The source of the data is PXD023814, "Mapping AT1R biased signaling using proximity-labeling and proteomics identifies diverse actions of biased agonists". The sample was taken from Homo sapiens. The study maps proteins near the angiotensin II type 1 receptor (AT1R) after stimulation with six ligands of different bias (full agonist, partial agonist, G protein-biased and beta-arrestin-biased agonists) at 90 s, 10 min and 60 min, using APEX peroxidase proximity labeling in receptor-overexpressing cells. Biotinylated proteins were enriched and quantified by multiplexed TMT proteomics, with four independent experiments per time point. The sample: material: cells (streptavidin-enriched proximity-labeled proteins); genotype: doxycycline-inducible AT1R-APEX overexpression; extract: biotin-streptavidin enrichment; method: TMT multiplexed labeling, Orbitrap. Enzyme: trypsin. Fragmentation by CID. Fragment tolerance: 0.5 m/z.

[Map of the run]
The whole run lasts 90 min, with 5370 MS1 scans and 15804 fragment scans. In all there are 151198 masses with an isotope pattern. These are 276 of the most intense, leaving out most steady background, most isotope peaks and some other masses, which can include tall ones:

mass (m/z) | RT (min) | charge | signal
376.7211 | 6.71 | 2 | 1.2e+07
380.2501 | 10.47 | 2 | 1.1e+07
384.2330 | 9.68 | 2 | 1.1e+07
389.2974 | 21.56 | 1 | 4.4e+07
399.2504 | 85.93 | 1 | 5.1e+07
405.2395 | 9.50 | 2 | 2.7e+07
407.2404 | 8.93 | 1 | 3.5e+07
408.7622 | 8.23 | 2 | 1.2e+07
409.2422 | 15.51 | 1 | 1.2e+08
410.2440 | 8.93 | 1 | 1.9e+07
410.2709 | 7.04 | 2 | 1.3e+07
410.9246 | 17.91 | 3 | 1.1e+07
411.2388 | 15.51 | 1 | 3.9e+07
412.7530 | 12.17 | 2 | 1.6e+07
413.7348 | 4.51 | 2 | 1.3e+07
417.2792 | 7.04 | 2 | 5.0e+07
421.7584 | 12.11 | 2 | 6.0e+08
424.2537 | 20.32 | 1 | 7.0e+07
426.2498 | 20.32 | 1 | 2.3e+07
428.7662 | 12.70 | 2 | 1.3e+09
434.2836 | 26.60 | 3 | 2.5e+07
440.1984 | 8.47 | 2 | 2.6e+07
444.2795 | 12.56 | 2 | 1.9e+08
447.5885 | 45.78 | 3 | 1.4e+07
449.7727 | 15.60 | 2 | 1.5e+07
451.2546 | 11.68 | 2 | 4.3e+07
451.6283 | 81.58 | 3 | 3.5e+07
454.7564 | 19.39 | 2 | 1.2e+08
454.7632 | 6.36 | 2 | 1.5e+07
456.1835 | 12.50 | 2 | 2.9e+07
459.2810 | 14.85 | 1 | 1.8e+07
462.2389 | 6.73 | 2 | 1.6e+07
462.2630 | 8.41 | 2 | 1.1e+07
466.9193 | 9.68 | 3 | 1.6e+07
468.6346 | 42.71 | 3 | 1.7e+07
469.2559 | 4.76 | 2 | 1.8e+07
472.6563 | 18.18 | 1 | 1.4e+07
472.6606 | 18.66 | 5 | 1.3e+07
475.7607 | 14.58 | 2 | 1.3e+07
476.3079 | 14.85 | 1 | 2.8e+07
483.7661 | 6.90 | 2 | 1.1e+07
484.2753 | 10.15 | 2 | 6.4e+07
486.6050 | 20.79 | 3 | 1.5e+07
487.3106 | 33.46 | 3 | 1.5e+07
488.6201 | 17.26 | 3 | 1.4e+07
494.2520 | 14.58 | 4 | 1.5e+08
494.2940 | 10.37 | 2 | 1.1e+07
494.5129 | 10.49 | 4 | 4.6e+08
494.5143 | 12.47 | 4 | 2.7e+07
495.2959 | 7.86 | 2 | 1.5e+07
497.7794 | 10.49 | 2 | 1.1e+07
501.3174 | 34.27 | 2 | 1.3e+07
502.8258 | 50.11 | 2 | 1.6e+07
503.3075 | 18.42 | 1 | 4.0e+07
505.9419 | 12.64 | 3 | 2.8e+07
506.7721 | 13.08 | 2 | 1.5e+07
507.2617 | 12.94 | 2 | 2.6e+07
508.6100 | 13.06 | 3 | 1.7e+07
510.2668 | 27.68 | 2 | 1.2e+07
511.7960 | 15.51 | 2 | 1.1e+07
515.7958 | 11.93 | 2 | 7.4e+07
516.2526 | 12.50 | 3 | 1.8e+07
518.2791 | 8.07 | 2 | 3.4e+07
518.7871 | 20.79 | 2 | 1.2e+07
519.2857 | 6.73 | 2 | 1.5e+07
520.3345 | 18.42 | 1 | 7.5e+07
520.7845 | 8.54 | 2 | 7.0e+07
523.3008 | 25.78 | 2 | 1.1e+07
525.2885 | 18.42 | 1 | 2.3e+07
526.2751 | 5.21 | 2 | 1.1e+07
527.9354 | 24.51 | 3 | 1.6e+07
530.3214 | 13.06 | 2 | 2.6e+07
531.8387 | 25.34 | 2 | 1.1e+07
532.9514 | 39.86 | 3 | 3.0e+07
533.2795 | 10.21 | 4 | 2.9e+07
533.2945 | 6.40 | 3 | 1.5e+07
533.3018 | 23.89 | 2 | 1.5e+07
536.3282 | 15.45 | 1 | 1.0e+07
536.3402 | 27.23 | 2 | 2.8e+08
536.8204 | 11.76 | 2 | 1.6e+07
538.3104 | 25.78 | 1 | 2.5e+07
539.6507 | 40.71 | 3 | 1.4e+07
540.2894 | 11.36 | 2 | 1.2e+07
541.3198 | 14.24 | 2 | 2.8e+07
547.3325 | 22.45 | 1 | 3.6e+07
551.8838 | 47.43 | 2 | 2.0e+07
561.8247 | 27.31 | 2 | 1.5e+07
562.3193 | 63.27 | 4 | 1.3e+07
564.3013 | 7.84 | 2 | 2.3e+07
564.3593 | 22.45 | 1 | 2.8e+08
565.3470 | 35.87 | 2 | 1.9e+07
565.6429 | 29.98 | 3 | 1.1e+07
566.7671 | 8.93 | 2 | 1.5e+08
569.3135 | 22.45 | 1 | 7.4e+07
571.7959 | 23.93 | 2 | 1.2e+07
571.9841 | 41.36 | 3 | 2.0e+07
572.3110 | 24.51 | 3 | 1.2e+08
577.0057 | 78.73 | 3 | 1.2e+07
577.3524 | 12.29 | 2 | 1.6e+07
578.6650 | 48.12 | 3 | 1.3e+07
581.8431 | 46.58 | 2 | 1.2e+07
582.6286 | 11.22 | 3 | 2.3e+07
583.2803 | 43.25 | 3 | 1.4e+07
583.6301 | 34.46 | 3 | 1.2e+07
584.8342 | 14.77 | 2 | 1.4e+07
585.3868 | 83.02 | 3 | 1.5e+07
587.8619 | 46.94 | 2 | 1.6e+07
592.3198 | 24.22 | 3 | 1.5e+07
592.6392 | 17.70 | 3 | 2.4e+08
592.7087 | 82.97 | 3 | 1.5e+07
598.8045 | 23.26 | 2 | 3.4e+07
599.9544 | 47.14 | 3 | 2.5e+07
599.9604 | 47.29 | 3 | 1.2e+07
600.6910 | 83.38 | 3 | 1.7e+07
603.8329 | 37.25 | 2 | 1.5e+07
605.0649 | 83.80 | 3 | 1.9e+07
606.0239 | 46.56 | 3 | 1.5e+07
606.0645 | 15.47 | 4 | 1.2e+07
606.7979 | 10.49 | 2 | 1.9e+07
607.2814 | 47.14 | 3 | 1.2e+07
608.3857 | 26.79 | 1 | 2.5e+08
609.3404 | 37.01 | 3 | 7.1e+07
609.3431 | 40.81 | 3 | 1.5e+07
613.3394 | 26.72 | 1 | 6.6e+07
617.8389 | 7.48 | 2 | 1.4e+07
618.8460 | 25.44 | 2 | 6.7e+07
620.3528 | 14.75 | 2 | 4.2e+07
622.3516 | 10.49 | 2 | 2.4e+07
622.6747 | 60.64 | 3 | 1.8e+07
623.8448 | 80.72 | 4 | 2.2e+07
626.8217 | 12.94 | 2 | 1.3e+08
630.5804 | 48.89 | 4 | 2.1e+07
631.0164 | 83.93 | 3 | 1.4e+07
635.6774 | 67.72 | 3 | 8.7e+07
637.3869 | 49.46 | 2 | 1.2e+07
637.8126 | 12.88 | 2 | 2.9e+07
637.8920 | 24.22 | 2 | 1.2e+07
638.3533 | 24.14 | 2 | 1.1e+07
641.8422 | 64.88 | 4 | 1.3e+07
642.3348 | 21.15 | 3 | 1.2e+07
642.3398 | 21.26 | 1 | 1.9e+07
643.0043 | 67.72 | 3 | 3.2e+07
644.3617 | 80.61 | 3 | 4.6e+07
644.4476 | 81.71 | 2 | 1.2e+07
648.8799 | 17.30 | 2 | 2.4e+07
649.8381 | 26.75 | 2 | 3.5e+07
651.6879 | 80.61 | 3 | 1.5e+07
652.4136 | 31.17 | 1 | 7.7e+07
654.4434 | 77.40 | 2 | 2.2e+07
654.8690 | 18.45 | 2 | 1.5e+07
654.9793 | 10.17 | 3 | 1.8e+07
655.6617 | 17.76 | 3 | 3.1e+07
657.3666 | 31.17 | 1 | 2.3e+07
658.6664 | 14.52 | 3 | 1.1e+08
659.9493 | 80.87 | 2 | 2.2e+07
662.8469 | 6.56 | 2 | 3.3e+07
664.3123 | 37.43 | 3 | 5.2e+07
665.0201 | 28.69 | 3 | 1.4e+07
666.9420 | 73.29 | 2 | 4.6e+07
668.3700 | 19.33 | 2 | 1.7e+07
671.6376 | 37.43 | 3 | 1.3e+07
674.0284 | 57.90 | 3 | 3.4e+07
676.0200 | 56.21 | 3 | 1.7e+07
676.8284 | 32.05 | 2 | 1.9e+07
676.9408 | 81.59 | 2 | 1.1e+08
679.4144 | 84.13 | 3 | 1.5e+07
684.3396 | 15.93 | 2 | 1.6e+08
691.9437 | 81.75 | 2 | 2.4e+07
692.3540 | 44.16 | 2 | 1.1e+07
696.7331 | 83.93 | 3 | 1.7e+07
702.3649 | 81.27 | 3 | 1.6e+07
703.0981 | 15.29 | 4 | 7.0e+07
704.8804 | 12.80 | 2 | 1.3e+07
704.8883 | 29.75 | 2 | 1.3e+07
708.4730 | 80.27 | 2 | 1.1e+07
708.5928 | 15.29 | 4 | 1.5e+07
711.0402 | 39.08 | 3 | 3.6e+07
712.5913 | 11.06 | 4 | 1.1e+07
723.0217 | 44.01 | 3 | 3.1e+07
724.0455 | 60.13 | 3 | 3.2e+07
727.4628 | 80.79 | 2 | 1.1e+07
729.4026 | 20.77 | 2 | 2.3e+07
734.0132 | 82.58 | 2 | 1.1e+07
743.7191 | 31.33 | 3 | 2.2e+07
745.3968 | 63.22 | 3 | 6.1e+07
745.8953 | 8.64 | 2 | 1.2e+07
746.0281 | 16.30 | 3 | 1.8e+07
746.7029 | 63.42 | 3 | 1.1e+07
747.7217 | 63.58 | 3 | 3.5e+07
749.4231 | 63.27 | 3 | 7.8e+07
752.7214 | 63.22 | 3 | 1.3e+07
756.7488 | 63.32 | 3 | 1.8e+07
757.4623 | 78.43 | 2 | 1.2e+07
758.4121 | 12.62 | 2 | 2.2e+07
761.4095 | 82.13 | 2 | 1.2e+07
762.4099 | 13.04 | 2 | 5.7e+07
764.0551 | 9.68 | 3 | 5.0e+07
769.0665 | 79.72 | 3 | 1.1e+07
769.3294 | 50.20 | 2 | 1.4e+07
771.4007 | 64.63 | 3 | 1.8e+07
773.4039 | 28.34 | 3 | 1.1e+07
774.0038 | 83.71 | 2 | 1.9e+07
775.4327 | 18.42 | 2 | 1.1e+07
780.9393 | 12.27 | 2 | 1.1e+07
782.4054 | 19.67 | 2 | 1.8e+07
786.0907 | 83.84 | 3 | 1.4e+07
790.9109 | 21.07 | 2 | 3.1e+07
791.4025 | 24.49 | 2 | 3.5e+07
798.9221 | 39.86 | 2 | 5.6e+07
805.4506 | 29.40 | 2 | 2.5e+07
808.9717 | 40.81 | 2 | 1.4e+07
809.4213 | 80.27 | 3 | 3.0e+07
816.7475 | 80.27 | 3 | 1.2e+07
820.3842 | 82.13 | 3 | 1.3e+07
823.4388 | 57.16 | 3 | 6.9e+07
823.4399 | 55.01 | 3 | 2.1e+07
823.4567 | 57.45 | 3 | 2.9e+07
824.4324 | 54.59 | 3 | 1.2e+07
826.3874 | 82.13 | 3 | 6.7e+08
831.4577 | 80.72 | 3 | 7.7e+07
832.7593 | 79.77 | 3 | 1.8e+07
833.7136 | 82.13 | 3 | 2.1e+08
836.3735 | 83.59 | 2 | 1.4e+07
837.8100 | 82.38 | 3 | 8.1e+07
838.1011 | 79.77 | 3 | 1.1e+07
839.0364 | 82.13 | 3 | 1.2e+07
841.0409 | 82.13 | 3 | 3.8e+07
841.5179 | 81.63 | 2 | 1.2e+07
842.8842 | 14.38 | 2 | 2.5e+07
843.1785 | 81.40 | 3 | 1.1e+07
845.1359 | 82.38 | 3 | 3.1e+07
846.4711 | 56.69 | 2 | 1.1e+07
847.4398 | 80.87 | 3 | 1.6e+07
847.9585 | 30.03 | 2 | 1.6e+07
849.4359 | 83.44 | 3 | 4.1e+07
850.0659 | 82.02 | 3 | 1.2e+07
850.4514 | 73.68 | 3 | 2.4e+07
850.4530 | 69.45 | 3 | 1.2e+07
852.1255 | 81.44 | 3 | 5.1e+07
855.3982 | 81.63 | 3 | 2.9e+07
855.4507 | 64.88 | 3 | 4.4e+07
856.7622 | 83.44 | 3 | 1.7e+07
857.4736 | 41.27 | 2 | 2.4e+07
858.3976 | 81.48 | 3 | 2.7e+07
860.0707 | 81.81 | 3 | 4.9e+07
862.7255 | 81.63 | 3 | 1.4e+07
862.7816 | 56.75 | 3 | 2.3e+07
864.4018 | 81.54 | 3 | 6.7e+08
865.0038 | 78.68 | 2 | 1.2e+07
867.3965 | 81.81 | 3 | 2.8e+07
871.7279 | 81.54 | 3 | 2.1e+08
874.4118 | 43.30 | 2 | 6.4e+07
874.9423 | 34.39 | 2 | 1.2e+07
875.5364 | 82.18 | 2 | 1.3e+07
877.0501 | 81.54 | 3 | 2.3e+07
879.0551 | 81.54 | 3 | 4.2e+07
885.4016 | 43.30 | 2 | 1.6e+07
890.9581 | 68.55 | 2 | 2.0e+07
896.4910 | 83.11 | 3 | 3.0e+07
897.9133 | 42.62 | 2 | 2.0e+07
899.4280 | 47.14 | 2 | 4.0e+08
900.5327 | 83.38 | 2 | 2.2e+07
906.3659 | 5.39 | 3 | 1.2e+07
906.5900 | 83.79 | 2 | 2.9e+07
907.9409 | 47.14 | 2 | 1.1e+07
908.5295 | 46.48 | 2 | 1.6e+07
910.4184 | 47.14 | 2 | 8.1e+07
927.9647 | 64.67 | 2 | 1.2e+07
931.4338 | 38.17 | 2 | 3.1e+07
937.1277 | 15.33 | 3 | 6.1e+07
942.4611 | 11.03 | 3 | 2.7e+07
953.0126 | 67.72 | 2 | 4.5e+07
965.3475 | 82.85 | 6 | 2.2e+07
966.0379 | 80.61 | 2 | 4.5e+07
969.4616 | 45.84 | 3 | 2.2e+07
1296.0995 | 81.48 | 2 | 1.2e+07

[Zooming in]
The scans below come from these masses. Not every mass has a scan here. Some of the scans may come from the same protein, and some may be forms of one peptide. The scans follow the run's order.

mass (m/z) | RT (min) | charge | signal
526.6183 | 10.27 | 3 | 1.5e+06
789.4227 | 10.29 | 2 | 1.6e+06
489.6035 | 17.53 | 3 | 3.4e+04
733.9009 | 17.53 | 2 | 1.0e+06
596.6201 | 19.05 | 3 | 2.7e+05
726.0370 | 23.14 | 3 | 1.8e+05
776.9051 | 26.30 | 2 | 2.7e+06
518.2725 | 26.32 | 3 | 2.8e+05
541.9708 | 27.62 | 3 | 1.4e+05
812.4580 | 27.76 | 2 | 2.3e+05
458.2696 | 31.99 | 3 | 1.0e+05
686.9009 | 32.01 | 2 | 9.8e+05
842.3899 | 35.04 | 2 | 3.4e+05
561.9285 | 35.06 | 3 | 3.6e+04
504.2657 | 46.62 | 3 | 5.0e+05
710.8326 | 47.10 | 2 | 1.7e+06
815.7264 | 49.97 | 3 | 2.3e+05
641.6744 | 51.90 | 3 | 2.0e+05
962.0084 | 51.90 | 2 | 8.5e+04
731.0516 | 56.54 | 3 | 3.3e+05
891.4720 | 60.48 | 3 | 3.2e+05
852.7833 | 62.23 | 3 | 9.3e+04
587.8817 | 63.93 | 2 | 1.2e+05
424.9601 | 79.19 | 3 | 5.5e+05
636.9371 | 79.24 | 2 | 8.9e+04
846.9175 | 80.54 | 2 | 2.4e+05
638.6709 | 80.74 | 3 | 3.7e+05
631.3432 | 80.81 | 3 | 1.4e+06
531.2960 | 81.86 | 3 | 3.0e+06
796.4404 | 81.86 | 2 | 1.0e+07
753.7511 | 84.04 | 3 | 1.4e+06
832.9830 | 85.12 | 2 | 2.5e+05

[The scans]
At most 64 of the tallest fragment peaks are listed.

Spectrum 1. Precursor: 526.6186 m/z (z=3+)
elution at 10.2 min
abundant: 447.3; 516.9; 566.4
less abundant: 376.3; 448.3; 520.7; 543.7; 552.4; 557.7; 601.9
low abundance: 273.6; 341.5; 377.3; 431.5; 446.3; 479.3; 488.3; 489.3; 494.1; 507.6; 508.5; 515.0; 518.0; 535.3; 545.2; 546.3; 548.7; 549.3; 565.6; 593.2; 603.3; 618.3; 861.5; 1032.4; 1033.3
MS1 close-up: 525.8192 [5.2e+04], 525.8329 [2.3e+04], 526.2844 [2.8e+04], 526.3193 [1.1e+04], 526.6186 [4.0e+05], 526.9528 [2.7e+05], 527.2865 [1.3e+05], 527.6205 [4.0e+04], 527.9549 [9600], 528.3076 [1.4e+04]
ID: [+229.1629]-C[+57.0215]VEENNGVAK[+229.1629] (high, 99%)
From: Neutral amino acid transporter B(0) (SLC1A5, Q15758)
Fragment assignments: 566.4 b8++, 447.3 y2, 516.9 b7++, 557.7 b8-H2O++ or b8-NH3++, 601.9 b9++, 520.7 p-H2O+++, 376.3 y1, 448.3 y2 13C, 488.3 b6++, 1032.4 b7, 546.3 y3, 603.3 y4, 1033.3 b7 13C, 377.3 y1 13C

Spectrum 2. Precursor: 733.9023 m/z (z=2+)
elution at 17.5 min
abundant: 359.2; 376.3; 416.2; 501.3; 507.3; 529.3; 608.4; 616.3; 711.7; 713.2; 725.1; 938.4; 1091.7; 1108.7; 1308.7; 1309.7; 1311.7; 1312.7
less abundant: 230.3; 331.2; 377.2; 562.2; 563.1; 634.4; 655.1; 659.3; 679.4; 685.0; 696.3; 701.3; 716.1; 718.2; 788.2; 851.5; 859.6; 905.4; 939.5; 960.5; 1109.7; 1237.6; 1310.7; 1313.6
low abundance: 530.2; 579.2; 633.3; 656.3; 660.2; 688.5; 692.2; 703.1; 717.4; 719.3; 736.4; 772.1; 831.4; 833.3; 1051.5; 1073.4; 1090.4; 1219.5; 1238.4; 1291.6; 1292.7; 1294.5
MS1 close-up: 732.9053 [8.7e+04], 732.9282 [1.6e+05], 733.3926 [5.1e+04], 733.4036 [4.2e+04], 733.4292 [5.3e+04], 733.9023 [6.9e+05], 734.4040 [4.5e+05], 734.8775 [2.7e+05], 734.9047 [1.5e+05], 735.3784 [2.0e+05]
ID: [+229.1629]-EGISDGATMK[+229.1629] (high, 99%)
From: RAC-beta serine/threonine-protein kinase (AKT2, P31751)
Fragment assignments: 725.1 p-H2O++, 529.3 b3, 376.3 y1, 938.4 y7, 359.2 b1, 1108.7 y9, 1091.7 b9, 501.3 a3, 608.4 y3, 616.3 b4, 416.2 b2, 507.3 y2, 1109.7 y9 13C, 851.5 y6, 960.5 b8, 939.5 y7 13C, 331.2 a1, 679.4 y4, 377.2 y1 13C, 530.2 b3 13C, 736.4 y5, 1051.5 y8, 1073.4 b9-H2O, 831.4 a7

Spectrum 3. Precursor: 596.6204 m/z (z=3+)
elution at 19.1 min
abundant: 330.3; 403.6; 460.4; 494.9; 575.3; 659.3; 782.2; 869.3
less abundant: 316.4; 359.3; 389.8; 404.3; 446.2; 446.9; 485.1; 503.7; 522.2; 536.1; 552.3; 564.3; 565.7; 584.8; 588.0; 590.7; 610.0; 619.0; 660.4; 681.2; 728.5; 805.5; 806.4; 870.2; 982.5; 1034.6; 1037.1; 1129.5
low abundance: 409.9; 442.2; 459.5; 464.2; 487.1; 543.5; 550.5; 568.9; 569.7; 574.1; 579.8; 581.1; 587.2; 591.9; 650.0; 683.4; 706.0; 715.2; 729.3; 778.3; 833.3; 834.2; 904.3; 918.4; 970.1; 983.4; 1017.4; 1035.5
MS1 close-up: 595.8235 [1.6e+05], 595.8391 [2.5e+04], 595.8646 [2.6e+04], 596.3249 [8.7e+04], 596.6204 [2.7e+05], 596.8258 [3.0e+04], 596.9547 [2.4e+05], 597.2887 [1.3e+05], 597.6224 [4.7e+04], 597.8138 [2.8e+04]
ID: [+229.1629]-EYHFISTEEM[+15.9949]TR (high, 99%)
From: 55 kDa erythrocyte membrane protein (MPP1, Q00013)
Fragment assignments: 403.6 b4++, 869.3 y7, 330.3 b3++, 460.4 b5++, 659.3 b3, 782.2 y6, 494.9 b6-H2O++, 503.7 b6++, 552.3 y4, 870.2 y7 13C, 590.7 p-H2O+++, 619.0 b8++, 982.5 y8, 681.2 y5, 565.7 y9++, 610.0 b8-H2O++, 806.4 b4, 522.2 b2, 359.3 b1, 1129.5 y9, 660.4 b3 13C, 683.4 b9++, 983.4 y8 13C, 715.2 y11++

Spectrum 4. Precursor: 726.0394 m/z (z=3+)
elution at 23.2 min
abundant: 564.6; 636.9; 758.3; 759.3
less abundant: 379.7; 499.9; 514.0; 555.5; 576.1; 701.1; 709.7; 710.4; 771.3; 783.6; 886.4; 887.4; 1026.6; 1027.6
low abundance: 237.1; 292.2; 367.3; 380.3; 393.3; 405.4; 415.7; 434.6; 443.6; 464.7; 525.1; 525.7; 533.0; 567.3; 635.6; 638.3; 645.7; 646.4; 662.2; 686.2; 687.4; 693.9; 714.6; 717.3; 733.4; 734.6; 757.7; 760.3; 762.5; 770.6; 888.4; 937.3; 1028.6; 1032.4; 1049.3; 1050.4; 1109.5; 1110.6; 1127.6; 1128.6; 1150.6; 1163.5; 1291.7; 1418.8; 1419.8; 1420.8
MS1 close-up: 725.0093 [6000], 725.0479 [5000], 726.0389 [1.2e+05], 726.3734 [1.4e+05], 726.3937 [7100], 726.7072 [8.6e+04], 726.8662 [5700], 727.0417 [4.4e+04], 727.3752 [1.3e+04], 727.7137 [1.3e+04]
ID: [+229.1629]-YDQPPPVTYQPQQTER (high, 99%)
From: Protein salvador homolog 1 (SAV1, Q9H4B6)
Fragment assignments: 636.9 b9-H2O++, 758.3 y6, 564.6 b8++, 759.3 y6 13C, 555.5 b8-H2O++, 1026.6 b7, 886.4 y7, 709.7 b10++, 576.1 y9++, 1027.6 b7 13C, 514.0 b7++, 701.1 b10-H2O++, 887.4 y7 13C, 379.7 y6++, 771.3 y13++, 393.3 b1, 1127.6 b8, 733.4 b4, 1150.6 y9, 1418.8 b10, 1128.6 b8 13C, 405.4 y3

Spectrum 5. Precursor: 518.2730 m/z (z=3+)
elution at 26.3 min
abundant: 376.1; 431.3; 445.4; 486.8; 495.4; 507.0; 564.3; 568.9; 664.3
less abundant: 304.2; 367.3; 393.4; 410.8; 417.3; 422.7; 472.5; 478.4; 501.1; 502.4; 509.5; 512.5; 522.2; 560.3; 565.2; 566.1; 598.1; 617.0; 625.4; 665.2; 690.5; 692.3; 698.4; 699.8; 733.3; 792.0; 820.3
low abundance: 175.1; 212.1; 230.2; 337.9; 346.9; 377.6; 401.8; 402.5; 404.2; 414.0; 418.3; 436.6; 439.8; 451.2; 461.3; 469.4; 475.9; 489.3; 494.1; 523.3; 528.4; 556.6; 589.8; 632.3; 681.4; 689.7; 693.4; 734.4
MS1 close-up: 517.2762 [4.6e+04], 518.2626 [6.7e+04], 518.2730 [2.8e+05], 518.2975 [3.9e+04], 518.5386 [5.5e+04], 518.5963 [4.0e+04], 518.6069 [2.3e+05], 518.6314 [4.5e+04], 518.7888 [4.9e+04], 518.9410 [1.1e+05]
ID: [+229.1629]-YEPNQQFLER (high, 99%)
From: 1-phosphatidylinositol 4,5-bisphosphate phosphodiesterase beta-3 (PLCB3, Q01970)
Fragment assignments: 564.3 y4, 495.4 b6++, 431.3 b5++, 568.9 b7++, 692.3 y5, 417.3 y3, 565.2 y4 13C, 367.3 b4++, 512.5 p-H2O+++, 410.8 y6++, 522.2 b2, 733.3 b4, 304.2 y2, 625.4 b8++, 820.3 y6, 734.4 b4 13C, 693.4 y5 13C, 418.3 y3 13C, 175.1 y1, 494.1 a2, 523.3 b2 13C

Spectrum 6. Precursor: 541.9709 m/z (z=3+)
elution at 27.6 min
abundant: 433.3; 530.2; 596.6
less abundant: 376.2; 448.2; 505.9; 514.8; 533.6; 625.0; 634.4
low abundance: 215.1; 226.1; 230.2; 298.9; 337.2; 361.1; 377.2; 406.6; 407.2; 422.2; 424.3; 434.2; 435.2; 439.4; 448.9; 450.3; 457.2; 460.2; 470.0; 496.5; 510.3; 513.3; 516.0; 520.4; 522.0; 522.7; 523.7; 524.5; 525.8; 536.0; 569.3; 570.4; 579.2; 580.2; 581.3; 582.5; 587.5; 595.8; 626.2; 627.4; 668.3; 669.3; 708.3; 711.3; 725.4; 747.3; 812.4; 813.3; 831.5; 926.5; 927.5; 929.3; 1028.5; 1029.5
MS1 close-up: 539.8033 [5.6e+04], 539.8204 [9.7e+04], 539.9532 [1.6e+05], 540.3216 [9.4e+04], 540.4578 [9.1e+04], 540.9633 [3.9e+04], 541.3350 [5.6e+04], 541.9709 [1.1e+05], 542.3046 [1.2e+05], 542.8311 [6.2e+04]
ID: [+229.1629]-EPIVGSTDYGK[+229.1629] (high, 99%)
From: Spectrin alpha chain, non-erythrocytic 1 (SPTAN1, Q13813)
Fragment assignments: 596.6 b9++, 433.3 y2, 514.8 b8++, 505.9 b8-H2O++, 376.2 y1, 625.0 b10++, 448.2 b7-H2O++, 434.2 y2 13C, 569.3 b3, 457.2 b7++, 1028.5 b8, 450.3 y6++, 711.3 y4, 377.2 y1 13C, 725.4 b5, 570.4 b3 13C

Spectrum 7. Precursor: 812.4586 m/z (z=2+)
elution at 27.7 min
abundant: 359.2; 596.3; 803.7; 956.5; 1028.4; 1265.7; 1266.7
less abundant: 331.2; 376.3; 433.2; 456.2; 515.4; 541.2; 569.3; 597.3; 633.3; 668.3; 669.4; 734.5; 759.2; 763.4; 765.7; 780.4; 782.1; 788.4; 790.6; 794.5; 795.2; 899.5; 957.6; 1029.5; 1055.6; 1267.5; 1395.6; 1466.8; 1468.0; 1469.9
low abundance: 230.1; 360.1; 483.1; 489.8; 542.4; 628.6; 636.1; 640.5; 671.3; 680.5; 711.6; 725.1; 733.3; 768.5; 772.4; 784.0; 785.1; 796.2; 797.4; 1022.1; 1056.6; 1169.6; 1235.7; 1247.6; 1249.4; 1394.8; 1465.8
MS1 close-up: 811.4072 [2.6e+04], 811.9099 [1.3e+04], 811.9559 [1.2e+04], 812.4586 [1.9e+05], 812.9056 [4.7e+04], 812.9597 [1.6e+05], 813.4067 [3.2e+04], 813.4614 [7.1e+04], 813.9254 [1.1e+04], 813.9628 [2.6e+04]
Same neutral mass as scan 6, at another charge and at about the same time. Shared peaks include that scan's b3, b8, y1 and y2.
ID: [+229.1629]-EPIVGSTDYGK[+229.1629] (high, 99%)
From: Spectrin alpha chain, non-erythrocytic 1 (SPTAN1, Q13813)
Fragment assignments: 1265.7 y10, 596.3 y3, 359.2 b1, 1028.4 b8, 803.7 p-H2O++, 956.5 y7, 1266.7 y10 13C, 331.2 a1, 668.3 b4, 633.3 y10++, 1055.6 y8, 597.3 y3 13C, 1029.5 b8 13C, 569.3 b3, 899.5 y6, 433.2 y2, 794.5 b6-H2O, 957.6 y7 13C, 376.3 y1, 456.2 b2, 669.4 b4 13C, 541.2 a3, 1247.6 y10-H2O, 360.1 b1 13C, 640.5 a4, 1056.6 y8 13C

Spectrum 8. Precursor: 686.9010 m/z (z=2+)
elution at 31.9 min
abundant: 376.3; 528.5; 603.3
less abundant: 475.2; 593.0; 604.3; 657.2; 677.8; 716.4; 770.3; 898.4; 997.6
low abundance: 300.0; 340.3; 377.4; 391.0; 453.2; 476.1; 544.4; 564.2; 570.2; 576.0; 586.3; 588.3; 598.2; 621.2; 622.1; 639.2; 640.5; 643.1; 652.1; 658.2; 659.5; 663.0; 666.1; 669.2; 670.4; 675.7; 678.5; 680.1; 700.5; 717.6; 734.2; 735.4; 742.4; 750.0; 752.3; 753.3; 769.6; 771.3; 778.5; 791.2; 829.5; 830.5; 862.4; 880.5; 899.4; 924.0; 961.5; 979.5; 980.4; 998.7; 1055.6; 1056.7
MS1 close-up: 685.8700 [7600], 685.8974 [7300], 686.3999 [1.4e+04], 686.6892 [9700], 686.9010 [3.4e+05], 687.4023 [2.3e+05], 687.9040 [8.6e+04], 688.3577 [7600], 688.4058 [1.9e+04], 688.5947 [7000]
ID: STEPELIQVK[+229.1629] (high, 99%)
From: Neutral amino acid transporter B(0) (SLC1A5, Q15758)
Fragment assignments: 528.5 y7++, 603.3 y3, 376.3 y1, 770.3 b7, 716.4 y4, 997.6 b9, 475.2 y2, 657.2 b6, 593.0 y8++, 898.4 b8, 604.3 y3 13C, 677.8 p-H2O++, 1055.6 y7, 771.3 b7 13C, 752.3 b7-H2O, 979.5 b9-H2O, 639.2 b6-H2O, 829.5 y5, 998.7 b9 13C, 1056.7 y7 13C, 658.2 b6 13C, 586.3 y3-NH3, 880.5 b8-H2O, 476.1 y2 13C, 377.4 y1 13C, 899.4 b8 13C, 753.3 b7-H2O 13C, 830.5 y5 13C

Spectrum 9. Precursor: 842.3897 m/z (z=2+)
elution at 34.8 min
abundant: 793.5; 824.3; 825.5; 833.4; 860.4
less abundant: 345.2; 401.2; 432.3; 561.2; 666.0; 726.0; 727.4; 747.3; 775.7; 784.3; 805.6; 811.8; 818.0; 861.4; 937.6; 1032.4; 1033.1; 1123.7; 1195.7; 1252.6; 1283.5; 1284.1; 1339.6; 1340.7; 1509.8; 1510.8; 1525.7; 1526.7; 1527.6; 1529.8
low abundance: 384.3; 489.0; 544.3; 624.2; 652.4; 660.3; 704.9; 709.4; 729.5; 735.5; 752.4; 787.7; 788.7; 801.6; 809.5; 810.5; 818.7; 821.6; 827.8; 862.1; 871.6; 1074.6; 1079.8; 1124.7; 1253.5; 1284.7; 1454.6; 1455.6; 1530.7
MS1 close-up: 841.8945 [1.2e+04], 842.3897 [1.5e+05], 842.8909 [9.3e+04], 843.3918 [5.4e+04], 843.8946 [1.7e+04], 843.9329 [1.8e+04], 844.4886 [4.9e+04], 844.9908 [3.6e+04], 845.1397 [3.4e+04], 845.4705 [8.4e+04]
ID: [+229.1629]-DSGYGDIWC[+57.0215]PER (high, 99%)
From: LIM domain only protein 7 (LMO7, Q8WWI1)
Fragment assignments: 824.3 b6, 860.4 y6, 833.4 p-H2O++, 1339.6 y11, 937.6 b7, 345.2 b1, 1123.7 b8, 1509.8 b11, 861.4 y6 13C, 1032.4 y8, 401.2 y3, 432.3 b2, 747.3 y5, 1195.7 y9, 561.2 y4, 1340.7 y11 13C, 1283.5 b9, 1252.6 y10, 1510.8 b11 13C, 652.4 b4, 1124.7 b8 13C, 384.3 y3-NH3, 544.3 y4-NH3, 624.2 a4, 709.4 b5, 1253.5 y10 13C

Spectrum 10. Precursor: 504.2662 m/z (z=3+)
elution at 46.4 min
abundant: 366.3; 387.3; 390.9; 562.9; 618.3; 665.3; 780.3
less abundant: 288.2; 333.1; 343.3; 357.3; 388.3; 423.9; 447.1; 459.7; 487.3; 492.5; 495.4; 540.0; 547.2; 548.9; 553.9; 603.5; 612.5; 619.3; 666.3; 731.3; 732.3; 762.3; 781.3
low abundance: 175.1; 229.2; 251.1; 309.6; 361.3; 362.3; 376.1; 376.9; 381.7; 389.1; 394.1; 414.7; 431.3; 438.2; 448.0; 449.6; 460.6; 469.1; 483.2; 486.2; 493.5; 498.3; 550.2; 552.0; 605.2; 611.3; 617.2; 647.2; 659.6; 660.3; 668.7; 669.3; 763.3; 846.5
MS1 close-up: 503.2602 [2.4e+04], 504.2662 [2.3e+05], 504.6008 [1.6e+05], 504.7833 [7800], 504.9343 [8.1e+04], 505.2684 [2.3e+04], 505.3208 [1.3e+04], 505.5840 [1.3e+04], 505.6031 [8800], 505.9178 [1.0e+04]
ID: [+229.1629]-LM[+15.9949]IENPYETR (high, 99%)
From: Protein unc-119 homolog B (UNC119B, A6NIH7)
Fragment assignments: 618.3 b8++, 665.3 y5, 553.9 b7++, 423.9 b5++, 762.3 y6-NH3, 333.1 y5++, 666.3 y5 13C, 603.5 b3, 343.3 b1, 846.5 b5, 175.1 y1, 763.3 y6-NH3 13C, 550.2 y4-H2O

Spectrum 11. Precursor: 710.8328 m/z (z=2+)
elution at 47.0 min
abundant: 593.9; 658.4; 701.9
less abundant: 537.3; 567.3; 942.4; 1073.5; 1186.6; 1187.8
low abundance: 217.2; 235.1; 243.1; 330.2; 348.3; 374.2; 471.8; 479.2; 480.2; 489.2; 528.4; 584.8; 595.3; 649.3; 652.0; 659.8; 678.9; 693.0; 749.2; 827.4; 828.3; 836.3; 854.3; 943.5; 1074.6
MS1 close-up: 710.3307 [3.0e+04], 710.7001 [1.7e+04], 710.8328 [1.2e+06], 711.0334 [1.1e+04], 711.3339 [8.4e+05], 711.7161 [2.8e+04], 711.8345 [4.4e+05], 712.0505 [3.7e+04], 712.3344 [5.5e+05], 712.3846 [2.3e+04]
ID: [+229.1629]-SYSPYDMLES (high, 99%)
From: Annexin A2 (ANXA2, P07355) (or a close relative)
Fragment assignments: 701.9 p-H2O++, 1073.5 b7, 1186.6 b8, 942.4 b6, 1187.8 b8 13C, 567.3 b3, 1074.6 b7 13C, 827.4 b5, 854.3 y7, 943.5 b6 13C, 235.1 y2, 330.2 y3-H2O, 480.2 b2, 348.3 y3, 828.3 b5 13C, 479.2 y4, 836.3 y7-H2O

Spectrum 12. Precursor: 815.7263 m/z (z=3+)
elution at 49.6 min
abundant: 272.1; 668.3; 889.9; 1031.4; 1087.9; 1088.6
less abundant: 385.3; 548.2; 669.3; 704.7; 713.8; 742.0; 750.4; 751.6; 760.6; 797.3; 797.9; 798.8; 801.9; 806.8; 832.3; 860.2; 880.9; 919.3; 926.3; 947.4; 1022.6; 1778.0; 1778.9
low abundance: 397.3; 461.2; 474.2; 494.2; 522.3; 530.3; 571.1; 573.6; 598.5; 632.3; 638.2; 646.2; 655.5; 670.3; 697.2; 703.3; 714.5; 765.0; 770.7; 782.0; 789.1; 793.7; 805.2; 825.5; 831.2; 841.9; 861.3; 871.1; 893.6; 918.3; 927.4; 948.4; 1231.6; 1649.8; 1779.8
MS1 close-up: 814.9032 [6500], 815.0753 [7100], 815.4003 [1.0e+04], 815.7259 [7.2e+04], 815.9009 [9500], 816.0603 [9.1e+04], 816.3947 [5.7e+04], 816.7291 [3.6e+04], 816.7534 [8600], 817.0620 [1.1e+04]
ID: [+229.1629]-SGSSPSQSPC[+57.0215]SDLEEPWLPR (high, 99%)
From: NHS-like protein 1 (NHSL1, Q5SYE7)
Fragment assignments: 1087.9 b18++, 668.3 y5, 889.9 b15++, 1031.4 b17++, 272.1 y2, 797.3 y6, 548.2 b4, 760.6 b13++, 947.4 b8, 669.3 y5 13C, 860.2 b7, 751.6 b13-H2O++, 385.3 y3, 880.9 b15-H2O++ or b15-NH3++, 926.3 y7, 919.3 a8, 832.3 a7, 793.7 y13++, 861.3 b7 13C, 948.4 b8 13C, 461.2 b3, 571.1 y4, 530.3 b4-H2O, 646.2 b11++

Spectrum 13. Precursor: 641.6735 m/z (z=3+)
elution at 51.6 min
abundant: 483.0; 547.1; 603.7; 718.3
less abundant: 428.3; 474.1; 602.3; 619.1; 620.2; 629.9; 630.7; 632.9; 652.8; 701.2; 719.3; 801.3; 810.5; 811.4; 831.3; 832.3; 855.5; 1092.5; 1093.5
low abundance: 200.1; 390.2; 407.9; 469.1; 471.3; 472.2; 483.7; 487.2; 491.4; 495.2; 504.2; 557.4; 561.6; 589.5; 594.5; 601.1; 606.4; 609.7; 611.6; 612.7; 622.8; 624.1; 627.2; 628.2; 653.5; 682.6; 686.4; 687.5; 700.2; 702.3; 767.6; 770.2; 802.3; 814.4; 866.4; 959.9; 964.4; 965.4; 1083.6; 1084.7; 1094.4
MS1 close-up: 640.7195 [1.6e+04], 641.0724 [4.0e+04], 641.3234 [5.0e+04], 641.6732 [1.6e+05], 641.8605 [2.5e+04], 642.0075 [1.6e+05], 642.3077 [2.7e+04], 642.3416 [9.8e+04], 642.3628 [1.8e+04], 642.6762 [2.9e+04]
ID: [+229.1629]-TLLEDYQIVDNSQR (high, 99%)
From: Spartin (SPART, Q8N0X7)
Fragment assignments: 603.7 b8++, 718.3 y6, 547.1 b7++, 483.0 b6++, 619.1 y5 or y10++, 1092.5 b7, 831.3 y7, 801.3 b5, 719.3 y6 13C, 701.2 y6-NH3 or b10-H2O++, 832.3 y7 13C, 652.8 b9++, 802.3 b5 13C, 504.2 y4, 390.2 y3, 561.6 y9++, 557.4 b3, 487.2 y4-NH3, 700.2 y6-H2O, 964.4 b6, 686.4 b4

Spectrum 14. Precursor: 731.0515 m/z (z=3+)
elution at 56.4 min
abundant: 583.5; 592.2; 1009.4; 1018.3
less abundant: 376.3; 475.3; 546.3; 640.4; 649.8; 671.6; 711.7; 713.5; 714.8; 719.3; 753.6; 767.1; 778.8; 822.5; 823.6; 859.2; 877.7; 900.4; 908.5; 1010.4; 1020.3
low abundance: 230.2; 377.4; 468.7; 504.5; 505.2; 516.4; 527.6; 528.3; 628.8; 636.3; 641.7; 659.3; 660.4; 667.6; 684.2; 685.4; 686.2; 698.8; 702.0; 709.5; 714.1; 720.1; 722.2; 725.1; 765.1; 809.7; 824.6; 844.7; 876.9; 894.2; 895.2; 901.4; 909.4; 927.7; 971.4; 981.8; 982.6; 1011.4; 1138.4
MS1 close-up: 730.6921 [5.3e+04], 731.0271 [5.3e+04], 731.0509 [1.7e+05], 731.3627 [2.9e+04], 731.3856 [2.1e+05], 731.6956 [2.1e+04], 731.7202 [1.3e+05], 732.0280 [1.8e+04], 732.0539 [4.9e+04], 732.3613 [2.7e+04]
ID: no reliable match

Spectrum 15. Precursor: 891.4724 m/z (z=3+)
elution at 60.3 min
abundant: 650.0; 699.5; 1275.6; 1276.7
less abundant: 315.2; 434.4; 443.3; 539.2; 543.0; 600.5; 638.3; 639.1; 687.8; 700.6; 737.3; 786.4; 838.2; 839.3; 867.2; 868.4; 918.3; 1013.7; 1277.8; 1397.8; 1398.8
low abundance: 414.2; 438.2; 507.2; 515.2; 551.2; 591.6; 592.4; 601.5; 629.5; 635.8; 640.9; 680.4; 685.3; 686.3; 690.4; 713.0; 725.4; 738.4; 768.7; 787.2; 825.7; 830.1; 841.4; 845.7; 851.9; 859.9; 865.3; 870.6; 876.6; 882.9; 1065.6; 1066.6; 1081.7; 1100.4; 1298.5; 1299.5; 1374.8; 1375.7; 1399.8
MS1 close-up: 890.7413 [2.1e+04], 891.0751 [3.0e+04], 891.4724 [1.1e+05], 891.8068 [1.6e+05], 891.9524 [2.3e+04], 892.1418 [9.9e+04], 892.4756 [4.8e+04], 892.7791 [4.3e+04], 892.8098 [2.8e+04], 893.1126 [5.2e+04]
ID: [+229.1629]-QQAQTVQADVVPINITGENFDR (fairly high, 90%)
From: a variant or close relative of NHS-like protein 1 (NHSL1, Q5SYE7)
Fragment assignments: 650.0 b10++, 699.5 b11++, 1275.6 y11, 1276.7 y11 13C, 638.3 y11++, 600.5 b9++, 918.3 b15++, 1397.8 b11, 543.0 b8++, 737.3 y6, 687.8 y12++, 838.2 y7, 786.4 b5, 539.2 b3-H2O, 839.3 y7 13C, 1013.7 b7, 443.3 b6++, 1065.6 y9, 685.3 b4, 1375.7 y12 13C, 1374.8 y12, 1298.5 b10, 738.4 y6 13C, 551.2 y4, 680.4 y5, 1299.5 b10 13C, 690.4 b11-H2O++, 787.2 b5 13C

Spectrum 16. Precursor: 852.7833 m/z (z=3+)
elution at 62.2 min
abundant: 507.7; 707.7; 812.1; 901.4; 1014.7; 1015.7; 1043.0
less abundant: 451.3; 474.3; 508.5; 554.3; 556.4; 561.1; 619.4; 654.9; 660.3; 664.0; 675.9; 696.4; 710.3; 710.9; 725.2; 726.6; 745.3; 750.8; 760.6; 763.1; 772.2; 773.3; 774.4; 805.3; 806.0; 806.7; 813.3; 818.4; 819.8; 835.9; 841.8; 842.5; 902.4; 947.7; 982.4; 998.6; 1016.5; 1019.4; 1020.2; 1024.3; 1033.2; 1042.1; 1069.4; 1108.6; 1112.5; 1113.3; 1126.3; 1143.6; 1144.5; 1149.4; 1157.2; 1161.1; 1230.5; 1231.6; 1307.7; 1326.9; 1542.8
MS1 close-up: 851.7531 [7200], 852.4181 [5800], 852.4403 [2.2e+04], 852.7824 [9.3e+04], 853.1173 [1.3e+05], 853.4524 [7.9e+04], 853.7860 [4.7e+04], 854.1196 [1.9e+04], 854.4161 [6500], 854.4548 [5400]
ID: [+229.1629]-VTTEIQLPSQSPVEEQSPASLS (fairly high, 90%)
From: LIM domain only protein 7 (LMO7, Q8WWI1)
Fragment assignments: 1014.7 b7, 707.7 b11++, 1015.7 b7 13C, 901.4 b6, 1042.1 b17++, 902.4 b6 13C, 474.3 y5, 805.3 b13++, 1033.2 b17-H2O++, 660.3 b4, 1230.5 y12, 561.1 y6, 818.4 y8, 773.3 b5, 1326.9 b10, 1126.3 b19++, 998.6 b16++, 1143.6 y11, 1542.8 y15

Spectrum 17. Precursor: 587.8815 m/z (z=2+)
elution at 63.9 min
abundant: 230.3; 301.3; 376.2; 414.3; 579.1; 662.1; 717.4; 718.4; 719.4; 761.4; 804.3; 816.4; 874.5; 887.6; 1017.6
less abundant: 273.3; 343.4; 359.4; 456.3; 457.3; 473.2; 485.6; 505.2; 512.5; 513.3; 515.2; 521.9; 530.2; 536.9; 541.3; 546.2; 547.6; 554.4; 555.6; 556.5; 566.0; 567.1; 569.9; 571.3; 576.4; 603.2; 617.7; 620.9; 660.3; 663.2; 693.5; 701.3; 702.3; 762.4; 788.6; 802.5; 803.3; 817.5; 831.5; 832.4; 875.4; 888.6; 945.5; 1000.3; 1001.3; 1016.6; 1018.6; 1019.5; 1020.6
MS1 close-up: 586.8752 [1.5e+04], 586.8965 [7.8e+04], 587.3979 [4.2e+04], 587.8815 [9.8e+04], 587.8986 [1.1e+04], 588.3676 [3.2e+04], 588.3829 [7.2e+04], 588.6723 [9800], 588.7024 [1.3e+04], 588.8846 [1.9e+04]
ID: [+229.1629]-AIVFGVALR (high, 99%)
From: Neutral amino acid transporter B(0) (SLC1A5, Q15758)
Fragment assignments: 579.1 p-H2O++, 717.4 b5, 887.6 b7, 761.4 y7, 874.5 y8, 816.4 b6, 414.3 b2, 513.3 b3, 660.3 b4, 515.2 y5, 875.4 y8 13C, 817.5 b6 13C, 762.4 y7 13C, 888.6 b7 13C

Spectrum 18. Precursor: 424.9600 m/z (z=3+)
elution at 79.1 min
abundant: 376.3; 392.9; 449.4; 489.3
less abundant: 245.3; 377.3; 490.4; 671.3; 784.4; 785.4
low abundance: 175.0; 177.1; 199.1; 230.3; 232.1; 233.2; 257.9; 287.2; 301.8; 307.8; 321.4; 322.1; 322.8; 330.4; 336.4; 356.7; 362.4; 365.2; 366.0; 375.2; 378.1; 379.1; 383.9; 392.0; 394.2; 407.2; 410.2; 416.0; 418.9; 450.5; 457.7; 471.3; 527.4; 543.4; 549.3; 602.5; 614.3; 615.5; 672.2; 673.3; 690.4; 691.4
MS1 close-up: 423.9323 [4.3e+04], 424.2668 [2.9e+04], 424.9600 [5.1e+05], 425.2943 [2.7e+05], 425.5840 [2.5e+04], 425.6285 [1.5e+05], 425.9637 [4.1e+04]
ID: [+229.1629]-SLLAGLLK[+229.1629] (fairly high, 95%)
From: RAC-beta serine/threonine-protein kinase (AKT2, P31751)
Fragment assignments: 449.4 b7++, 376.3 y1, 392.9 b6++, 489.3 y2, 784.4 b6, 671.3 b5, 377.3 y1 13C, 785.4 b6 13C, 245.3 y2++, 490.4 y2 13C, 330.4 y4++, 672.2 b5 13C, 336.4 b5++, 614.3 b4, 301.8 y3++, 366.0 y5++, 307.8 b4++, 615.5 b4 13C

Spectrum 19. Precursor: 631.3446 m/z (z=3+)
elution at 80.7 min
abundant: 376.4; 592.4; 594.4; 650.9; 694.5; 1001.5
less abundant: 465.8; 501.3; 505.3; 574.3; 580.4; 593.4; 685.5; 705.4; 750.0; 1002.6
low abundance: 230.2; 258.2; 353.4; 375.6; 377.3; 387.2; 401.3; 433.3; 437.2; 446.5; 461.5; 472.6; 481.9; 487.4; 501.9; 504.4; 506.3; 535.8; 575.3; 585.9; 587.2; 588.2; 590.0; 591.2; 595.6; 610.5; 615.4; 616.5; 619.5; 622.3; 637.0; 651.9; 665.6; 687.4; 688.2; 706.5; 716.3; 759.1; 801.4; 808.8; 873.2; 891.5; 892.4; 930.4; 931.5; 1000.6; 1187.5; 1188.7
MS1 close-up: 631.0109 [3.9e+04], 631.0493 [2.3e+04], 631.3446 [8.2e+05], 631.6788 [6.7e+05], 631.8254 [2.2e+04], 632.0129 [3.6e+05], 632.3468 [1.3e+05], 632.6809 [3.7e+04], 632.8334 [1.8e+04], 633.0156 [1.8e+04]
ID: [+229.1629]-DVDEIEAWISEK[+229.1629] (high, 99%)
From: Spectrin alpha chain, non-erythrocytic 1 (SPTAN1, Q13813)
Fragment assignments: 650.9 b9++, 592.4 y3, 594.4 b8++, 694.5 b10++, 1001.5 b7, 376.4 y1, 505.3 y2, 705.4 y4, 501.3 b7++, 750.0 b11-H2O++, 593.4 y3 13C, 465.8 b6++, 574.3 y3-H2O, 1002.6 b7 13C, 685.5 b10-H2O++, 1187.5 b8, 930.4 b6, 687.4 y4-H2O, 506.3 y2 13C, 377.3 y1 13C, 1188.7 b8 13C, 706.5 y4 13C, 481.9 y6++, 891.5 y5, 487.4 y2-H2O, 801.4 b5, 353.4 y4++, 931.5 b6 13C, 892.4 y5 13C

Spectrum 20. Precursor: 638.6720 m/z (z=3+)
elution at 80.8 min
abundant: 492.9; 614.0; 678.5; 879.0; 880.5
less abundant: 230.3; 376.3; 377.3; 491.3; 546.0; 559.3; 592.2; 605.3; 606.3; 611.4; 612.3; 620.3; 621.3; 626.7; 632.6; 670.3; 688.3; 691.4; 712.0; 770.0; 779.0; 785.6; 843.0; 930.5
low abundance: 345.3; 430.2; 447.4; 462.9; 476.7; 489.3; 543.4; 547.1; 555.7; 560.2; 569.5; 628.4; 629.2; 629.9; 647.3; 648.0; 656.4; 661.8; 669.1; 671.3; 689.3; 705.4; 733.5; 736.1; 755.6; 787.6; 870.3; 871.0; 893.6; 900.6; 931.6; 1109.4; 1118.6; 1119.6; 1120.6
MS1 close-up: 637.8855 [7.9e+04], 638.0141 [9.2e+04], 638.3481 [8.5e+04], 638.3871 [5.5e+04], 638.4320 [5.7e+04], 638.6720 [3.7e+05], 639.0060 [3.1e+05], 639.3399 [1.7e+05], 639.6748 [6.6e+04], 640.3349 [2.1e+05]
ID: unknown

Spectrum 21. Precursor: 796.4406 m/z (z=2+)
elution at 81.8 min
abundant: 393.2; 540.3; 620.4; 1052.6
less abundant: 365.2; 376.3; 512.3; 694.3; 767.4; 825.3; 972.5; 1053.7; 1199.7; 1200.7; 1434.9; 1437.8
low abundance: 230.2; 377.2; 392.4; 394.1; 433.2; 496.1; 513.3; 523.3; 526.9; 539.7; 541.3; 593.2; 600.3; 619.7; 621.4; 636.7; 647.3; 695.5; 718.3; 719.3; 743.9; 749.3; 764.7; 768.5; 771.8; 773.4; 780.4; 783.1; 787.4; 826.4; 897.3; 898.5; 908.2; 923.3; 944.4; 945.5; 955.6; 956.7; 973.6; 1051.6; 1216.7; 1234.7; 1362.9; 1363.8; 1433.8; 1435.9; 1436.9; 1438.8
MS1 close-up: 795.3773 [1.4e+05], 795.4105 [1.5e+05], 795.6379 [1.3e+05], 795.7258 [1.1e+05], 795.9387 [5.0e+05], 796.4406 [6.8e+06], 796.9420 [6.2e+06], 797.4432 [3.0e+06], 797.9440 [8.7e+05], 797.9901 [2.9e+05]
ID: [+229.1629]-YFPGMFPFK[+229.1629] (high, 99%)
From: Scavenger receptor class B member 1 (SCARB1, Q8WTV0)
Fragment assignments: 1052.6 y7, 540.3 b2, 620.4 y3, 393.2 b1, 972.5 b6, 1053.7 y7 13C, 1199.7 y8, 767.4 y4, 512.3 a2, 825.3 b5, 376.3 y1, 365.2 a1, 1200.7 y8 13C, 694.3 b4, 621.4 y3 13C, 600.3 y8++, 541.3 b2 13C, 973.6 b6 13C, 955.6 y6, 768.5 y4 13C, 787.4 p-H2O++, 1216.7 b8, 898.5 y5, 394.1 b1 13C, 826.4 b5 13C, 523.3 y2, 695.5 b4 13C, 956.7 y6 13C, 377.2 y1 13C

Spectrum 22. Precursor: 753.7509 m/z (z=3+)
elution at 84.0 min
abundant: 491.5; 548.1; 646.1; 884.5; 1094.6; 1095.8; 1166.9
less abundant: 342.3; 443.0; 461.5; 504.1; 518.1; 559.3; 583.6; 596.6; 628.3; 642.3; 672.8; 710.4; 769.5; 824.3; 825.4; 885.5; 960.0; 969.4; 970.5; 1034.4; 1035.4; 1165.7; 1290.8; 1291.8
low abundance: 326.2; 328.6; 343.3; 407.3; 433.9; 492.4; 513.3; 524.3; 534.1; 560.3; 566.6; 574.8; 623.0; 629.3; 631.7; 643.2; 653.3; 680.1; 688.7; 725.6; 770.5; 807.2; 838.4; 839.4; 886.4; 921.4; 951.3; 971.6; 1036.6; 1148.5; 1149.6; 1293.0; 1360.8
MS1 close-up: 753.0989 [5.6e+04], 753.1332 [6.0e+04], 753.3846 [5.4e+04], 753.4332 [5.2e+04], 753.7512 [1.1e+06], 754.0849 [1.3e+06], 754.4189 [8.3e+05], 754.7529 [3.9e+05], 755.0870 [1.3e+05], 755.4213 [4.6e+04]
ID: [+229.1629]-SELPLDPLPVPTEEGNPLL (fairly high, 90%)
From: Neutral amino acid transporter B(0) (SLC1A5, Q15758)
Fragment assignments: 491.5 b7++, 1094.6 b8, 646.1 b10++, 884.5 b6, 548.1 b8++, 969.4 y9, 1165.7 y11, 596.6 b9++, 885.5 b6 13C, 970.5 y9 13C, 559.3 b3, 342.3 y3, 960.0 b16++, 628.3 a4, 1290.8 b10, 769.5 b5, 642.3 y6, 443.0 b6++, 560.3 b3 13C, 770.5 b5 13C, 643.2 y6 13C, 513.3 y5

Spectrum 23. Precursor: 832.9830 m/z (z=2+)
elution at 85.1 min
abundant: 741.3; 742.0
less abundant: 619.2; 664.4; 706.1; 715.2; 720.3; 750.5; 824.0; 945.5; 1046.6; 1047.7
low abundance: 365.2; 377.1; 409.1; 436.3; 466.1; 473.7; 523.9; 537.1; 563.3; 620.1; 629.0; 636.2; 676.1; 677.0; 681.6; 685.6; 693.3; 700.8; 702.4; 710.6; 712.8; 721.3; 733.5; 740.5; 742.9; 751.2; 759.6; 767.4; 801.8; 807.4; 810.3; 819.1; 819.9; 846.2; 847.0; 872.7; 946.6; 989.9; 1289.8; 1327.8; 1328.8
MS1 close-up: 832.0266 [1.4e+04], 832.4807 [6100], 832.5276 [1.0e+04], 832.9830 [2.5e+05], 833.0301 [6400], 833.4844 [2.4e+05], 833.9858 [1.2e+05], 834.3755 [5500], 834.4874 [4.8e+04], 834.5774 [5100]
ID: [+229.1629]-FLWGIVTPLATAF (high, 99%)
From: Neutral amino acid transporter B(0) (SLC1A5, Q15758)
Fragment assignments: 715.2 b4-H2O, 945.5 b6, 1046.6 b7, 619.2 y6, 720.3 y7, 1047.7 b7 13C, 824.0 p-H2O++, 946.6 b6 13C, 1327.8 b10, 721.3 y7 13C, 620.1 y6 13C, 409.1 y4, 733.5 b4, 1328.8 b10 13C

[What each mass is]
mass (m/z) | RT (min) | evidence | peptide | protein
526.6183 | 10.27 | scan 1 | [+229.1629]-C[+57.0215]VEENNGVAK[+229.1629] | SLC1A5
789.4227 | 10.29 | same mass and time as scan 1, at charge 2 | [+229.1629]-C[+57.0215]VEENNGVAK[+229.1629] | SLC1A5
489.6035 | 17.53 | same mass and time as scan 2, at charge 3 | [+229.1629]-EGISDGATMK[+229.1629] | AKT2
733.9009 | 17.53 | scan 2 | [+229.1629]-EGISDGATMK[+229.1629] | AKT2
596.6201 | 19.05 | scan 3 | [+229.1629]-EYHFISTEEM[+15.9949]TR | MPP1
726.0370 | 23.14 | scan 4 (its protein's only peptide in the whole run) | [+229.1629]-YDQPPPVTYQPQQTER | SAV1 (rests on one peptide)
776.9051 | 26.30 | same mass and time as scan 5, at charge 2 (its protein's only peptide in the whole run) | [+229.1629]-YEPNQQFLER | PLCB3 (rests on one peptide)
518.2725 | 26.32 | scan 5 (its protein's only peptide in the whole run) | [+229.1629]-YEPNQQFLER | PLCB3 (rests on one peptide)
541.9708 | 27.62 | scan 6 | [+229.1629]-EPIVGSTDYGK[+229.1629] | SPTAN1
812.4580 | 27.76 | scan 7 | [+229.1629]-EPIVGSTDYGK[+229.1629] | SPTAN1
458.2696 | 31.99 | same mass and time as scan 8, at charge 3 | STEPELIQVK[+229.1629] | SLC1A5
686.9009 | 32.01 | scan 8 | STEPELIQVK[+229.1629] | SLC1A5
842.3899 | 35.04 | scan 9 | [+229.1629]-DSGYGDIWC[+57.0215]PER | LMO7
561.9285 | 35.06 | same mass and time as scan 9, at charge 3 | [+229.1629]-DSGYGDIWC[+57.0215]PER | LMO7
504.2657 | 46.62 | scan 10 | [+229.1629]-LM[+15.9949]IENPYETR | UNC119B
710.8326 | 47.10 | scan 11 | [+229.1629]-SYSPYDMLES | ANXA2 (or a close relative)
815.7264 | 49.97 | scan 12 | [+229.1629]-SGSSPSQSPC[+57.0215]SDLEEPWLPR | NHSL1
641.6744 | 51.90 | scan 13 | [+229.1629]-TLLEDYQIVDNSQR | SPART
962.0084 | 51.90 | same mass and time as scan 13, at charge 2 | [+229.1629]-TLLEDYQIVDNSQR | SPART
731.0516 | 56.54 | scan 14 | unlabelled | -
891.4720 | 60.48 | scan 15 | [+229.1629]-QQAQTVQADVVPINITGENFDR | a variant or close relative of NHSL1
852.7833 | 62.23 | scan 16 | [+229.1629]-VTTEIQLPSQSPVEEQSPASLS | LMO7
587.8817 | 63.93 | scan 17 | [+229.1629]-AIVFGVALR | SLC1A5
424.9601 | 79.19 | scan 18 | [+229.1629]-SLLAGLLK[+229.1629] | AKT2
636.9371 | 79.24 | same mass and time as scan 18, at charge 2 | [+229.1629]-SLLAGLLK[+229.1629] | AKT2
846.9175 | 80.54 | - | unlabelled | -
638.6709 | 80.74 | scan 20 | unlabelled | -
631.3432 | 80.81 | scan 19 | [+229.1629]-DVDEIEAWISEK[+229.1629] | SPTAN1
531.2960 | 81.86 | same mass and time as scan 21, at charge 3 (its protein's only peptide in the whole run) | [+229.1629]-YFPGMFPFK[+229.1629] | SCARB1 (rests on one peptide)
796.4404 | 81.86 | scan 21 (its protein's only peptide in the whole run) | [+229.1629]-YFPGMFPFK[+229.1629] | SCARB1 (rests on one peptide)
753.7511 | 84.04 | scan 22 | [+229.1629]-SELPLDPLPVPTEEGNPLL | SLC1A5
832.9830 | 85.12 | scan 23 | [+229.1629]-FLWGIVTPLATAF | SLC1A5

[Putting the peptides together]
- Scans 1, 8, 17, 22 and 23: 5 peptides of Neutral amino acid transporter B(0) (SLC1A5, Q15758). These scans cover residues 238-246, 336-348, 363-372 and 493-521 of its 541 residues.
- Scans 2 and 18: 2 peptides of RAC-beta serine/threonine-protein kinase (AKT2, P31751). These scans cover residues 299-308 and 379-386 of its 481 residues.
- Scans 6, 7 and 19: 2 peptides of Spectrin alpha chain, non-erythrocytic 1 (SPTAN1, Q13813). These scans cover residues 910-920 and 1559-1570 of its 2472 residues.
- Scans 9 and 16: 2 peptides of LIM domain only protein 7 (LMO7, Q8WWI1). These scans cover residues 220-231 and 857-878 of its 1683 residues.
- Scans 12 and 15: 2 peptides of NHS-like protein 1 (NHSL1, Q5SYE7) or of its close relatives.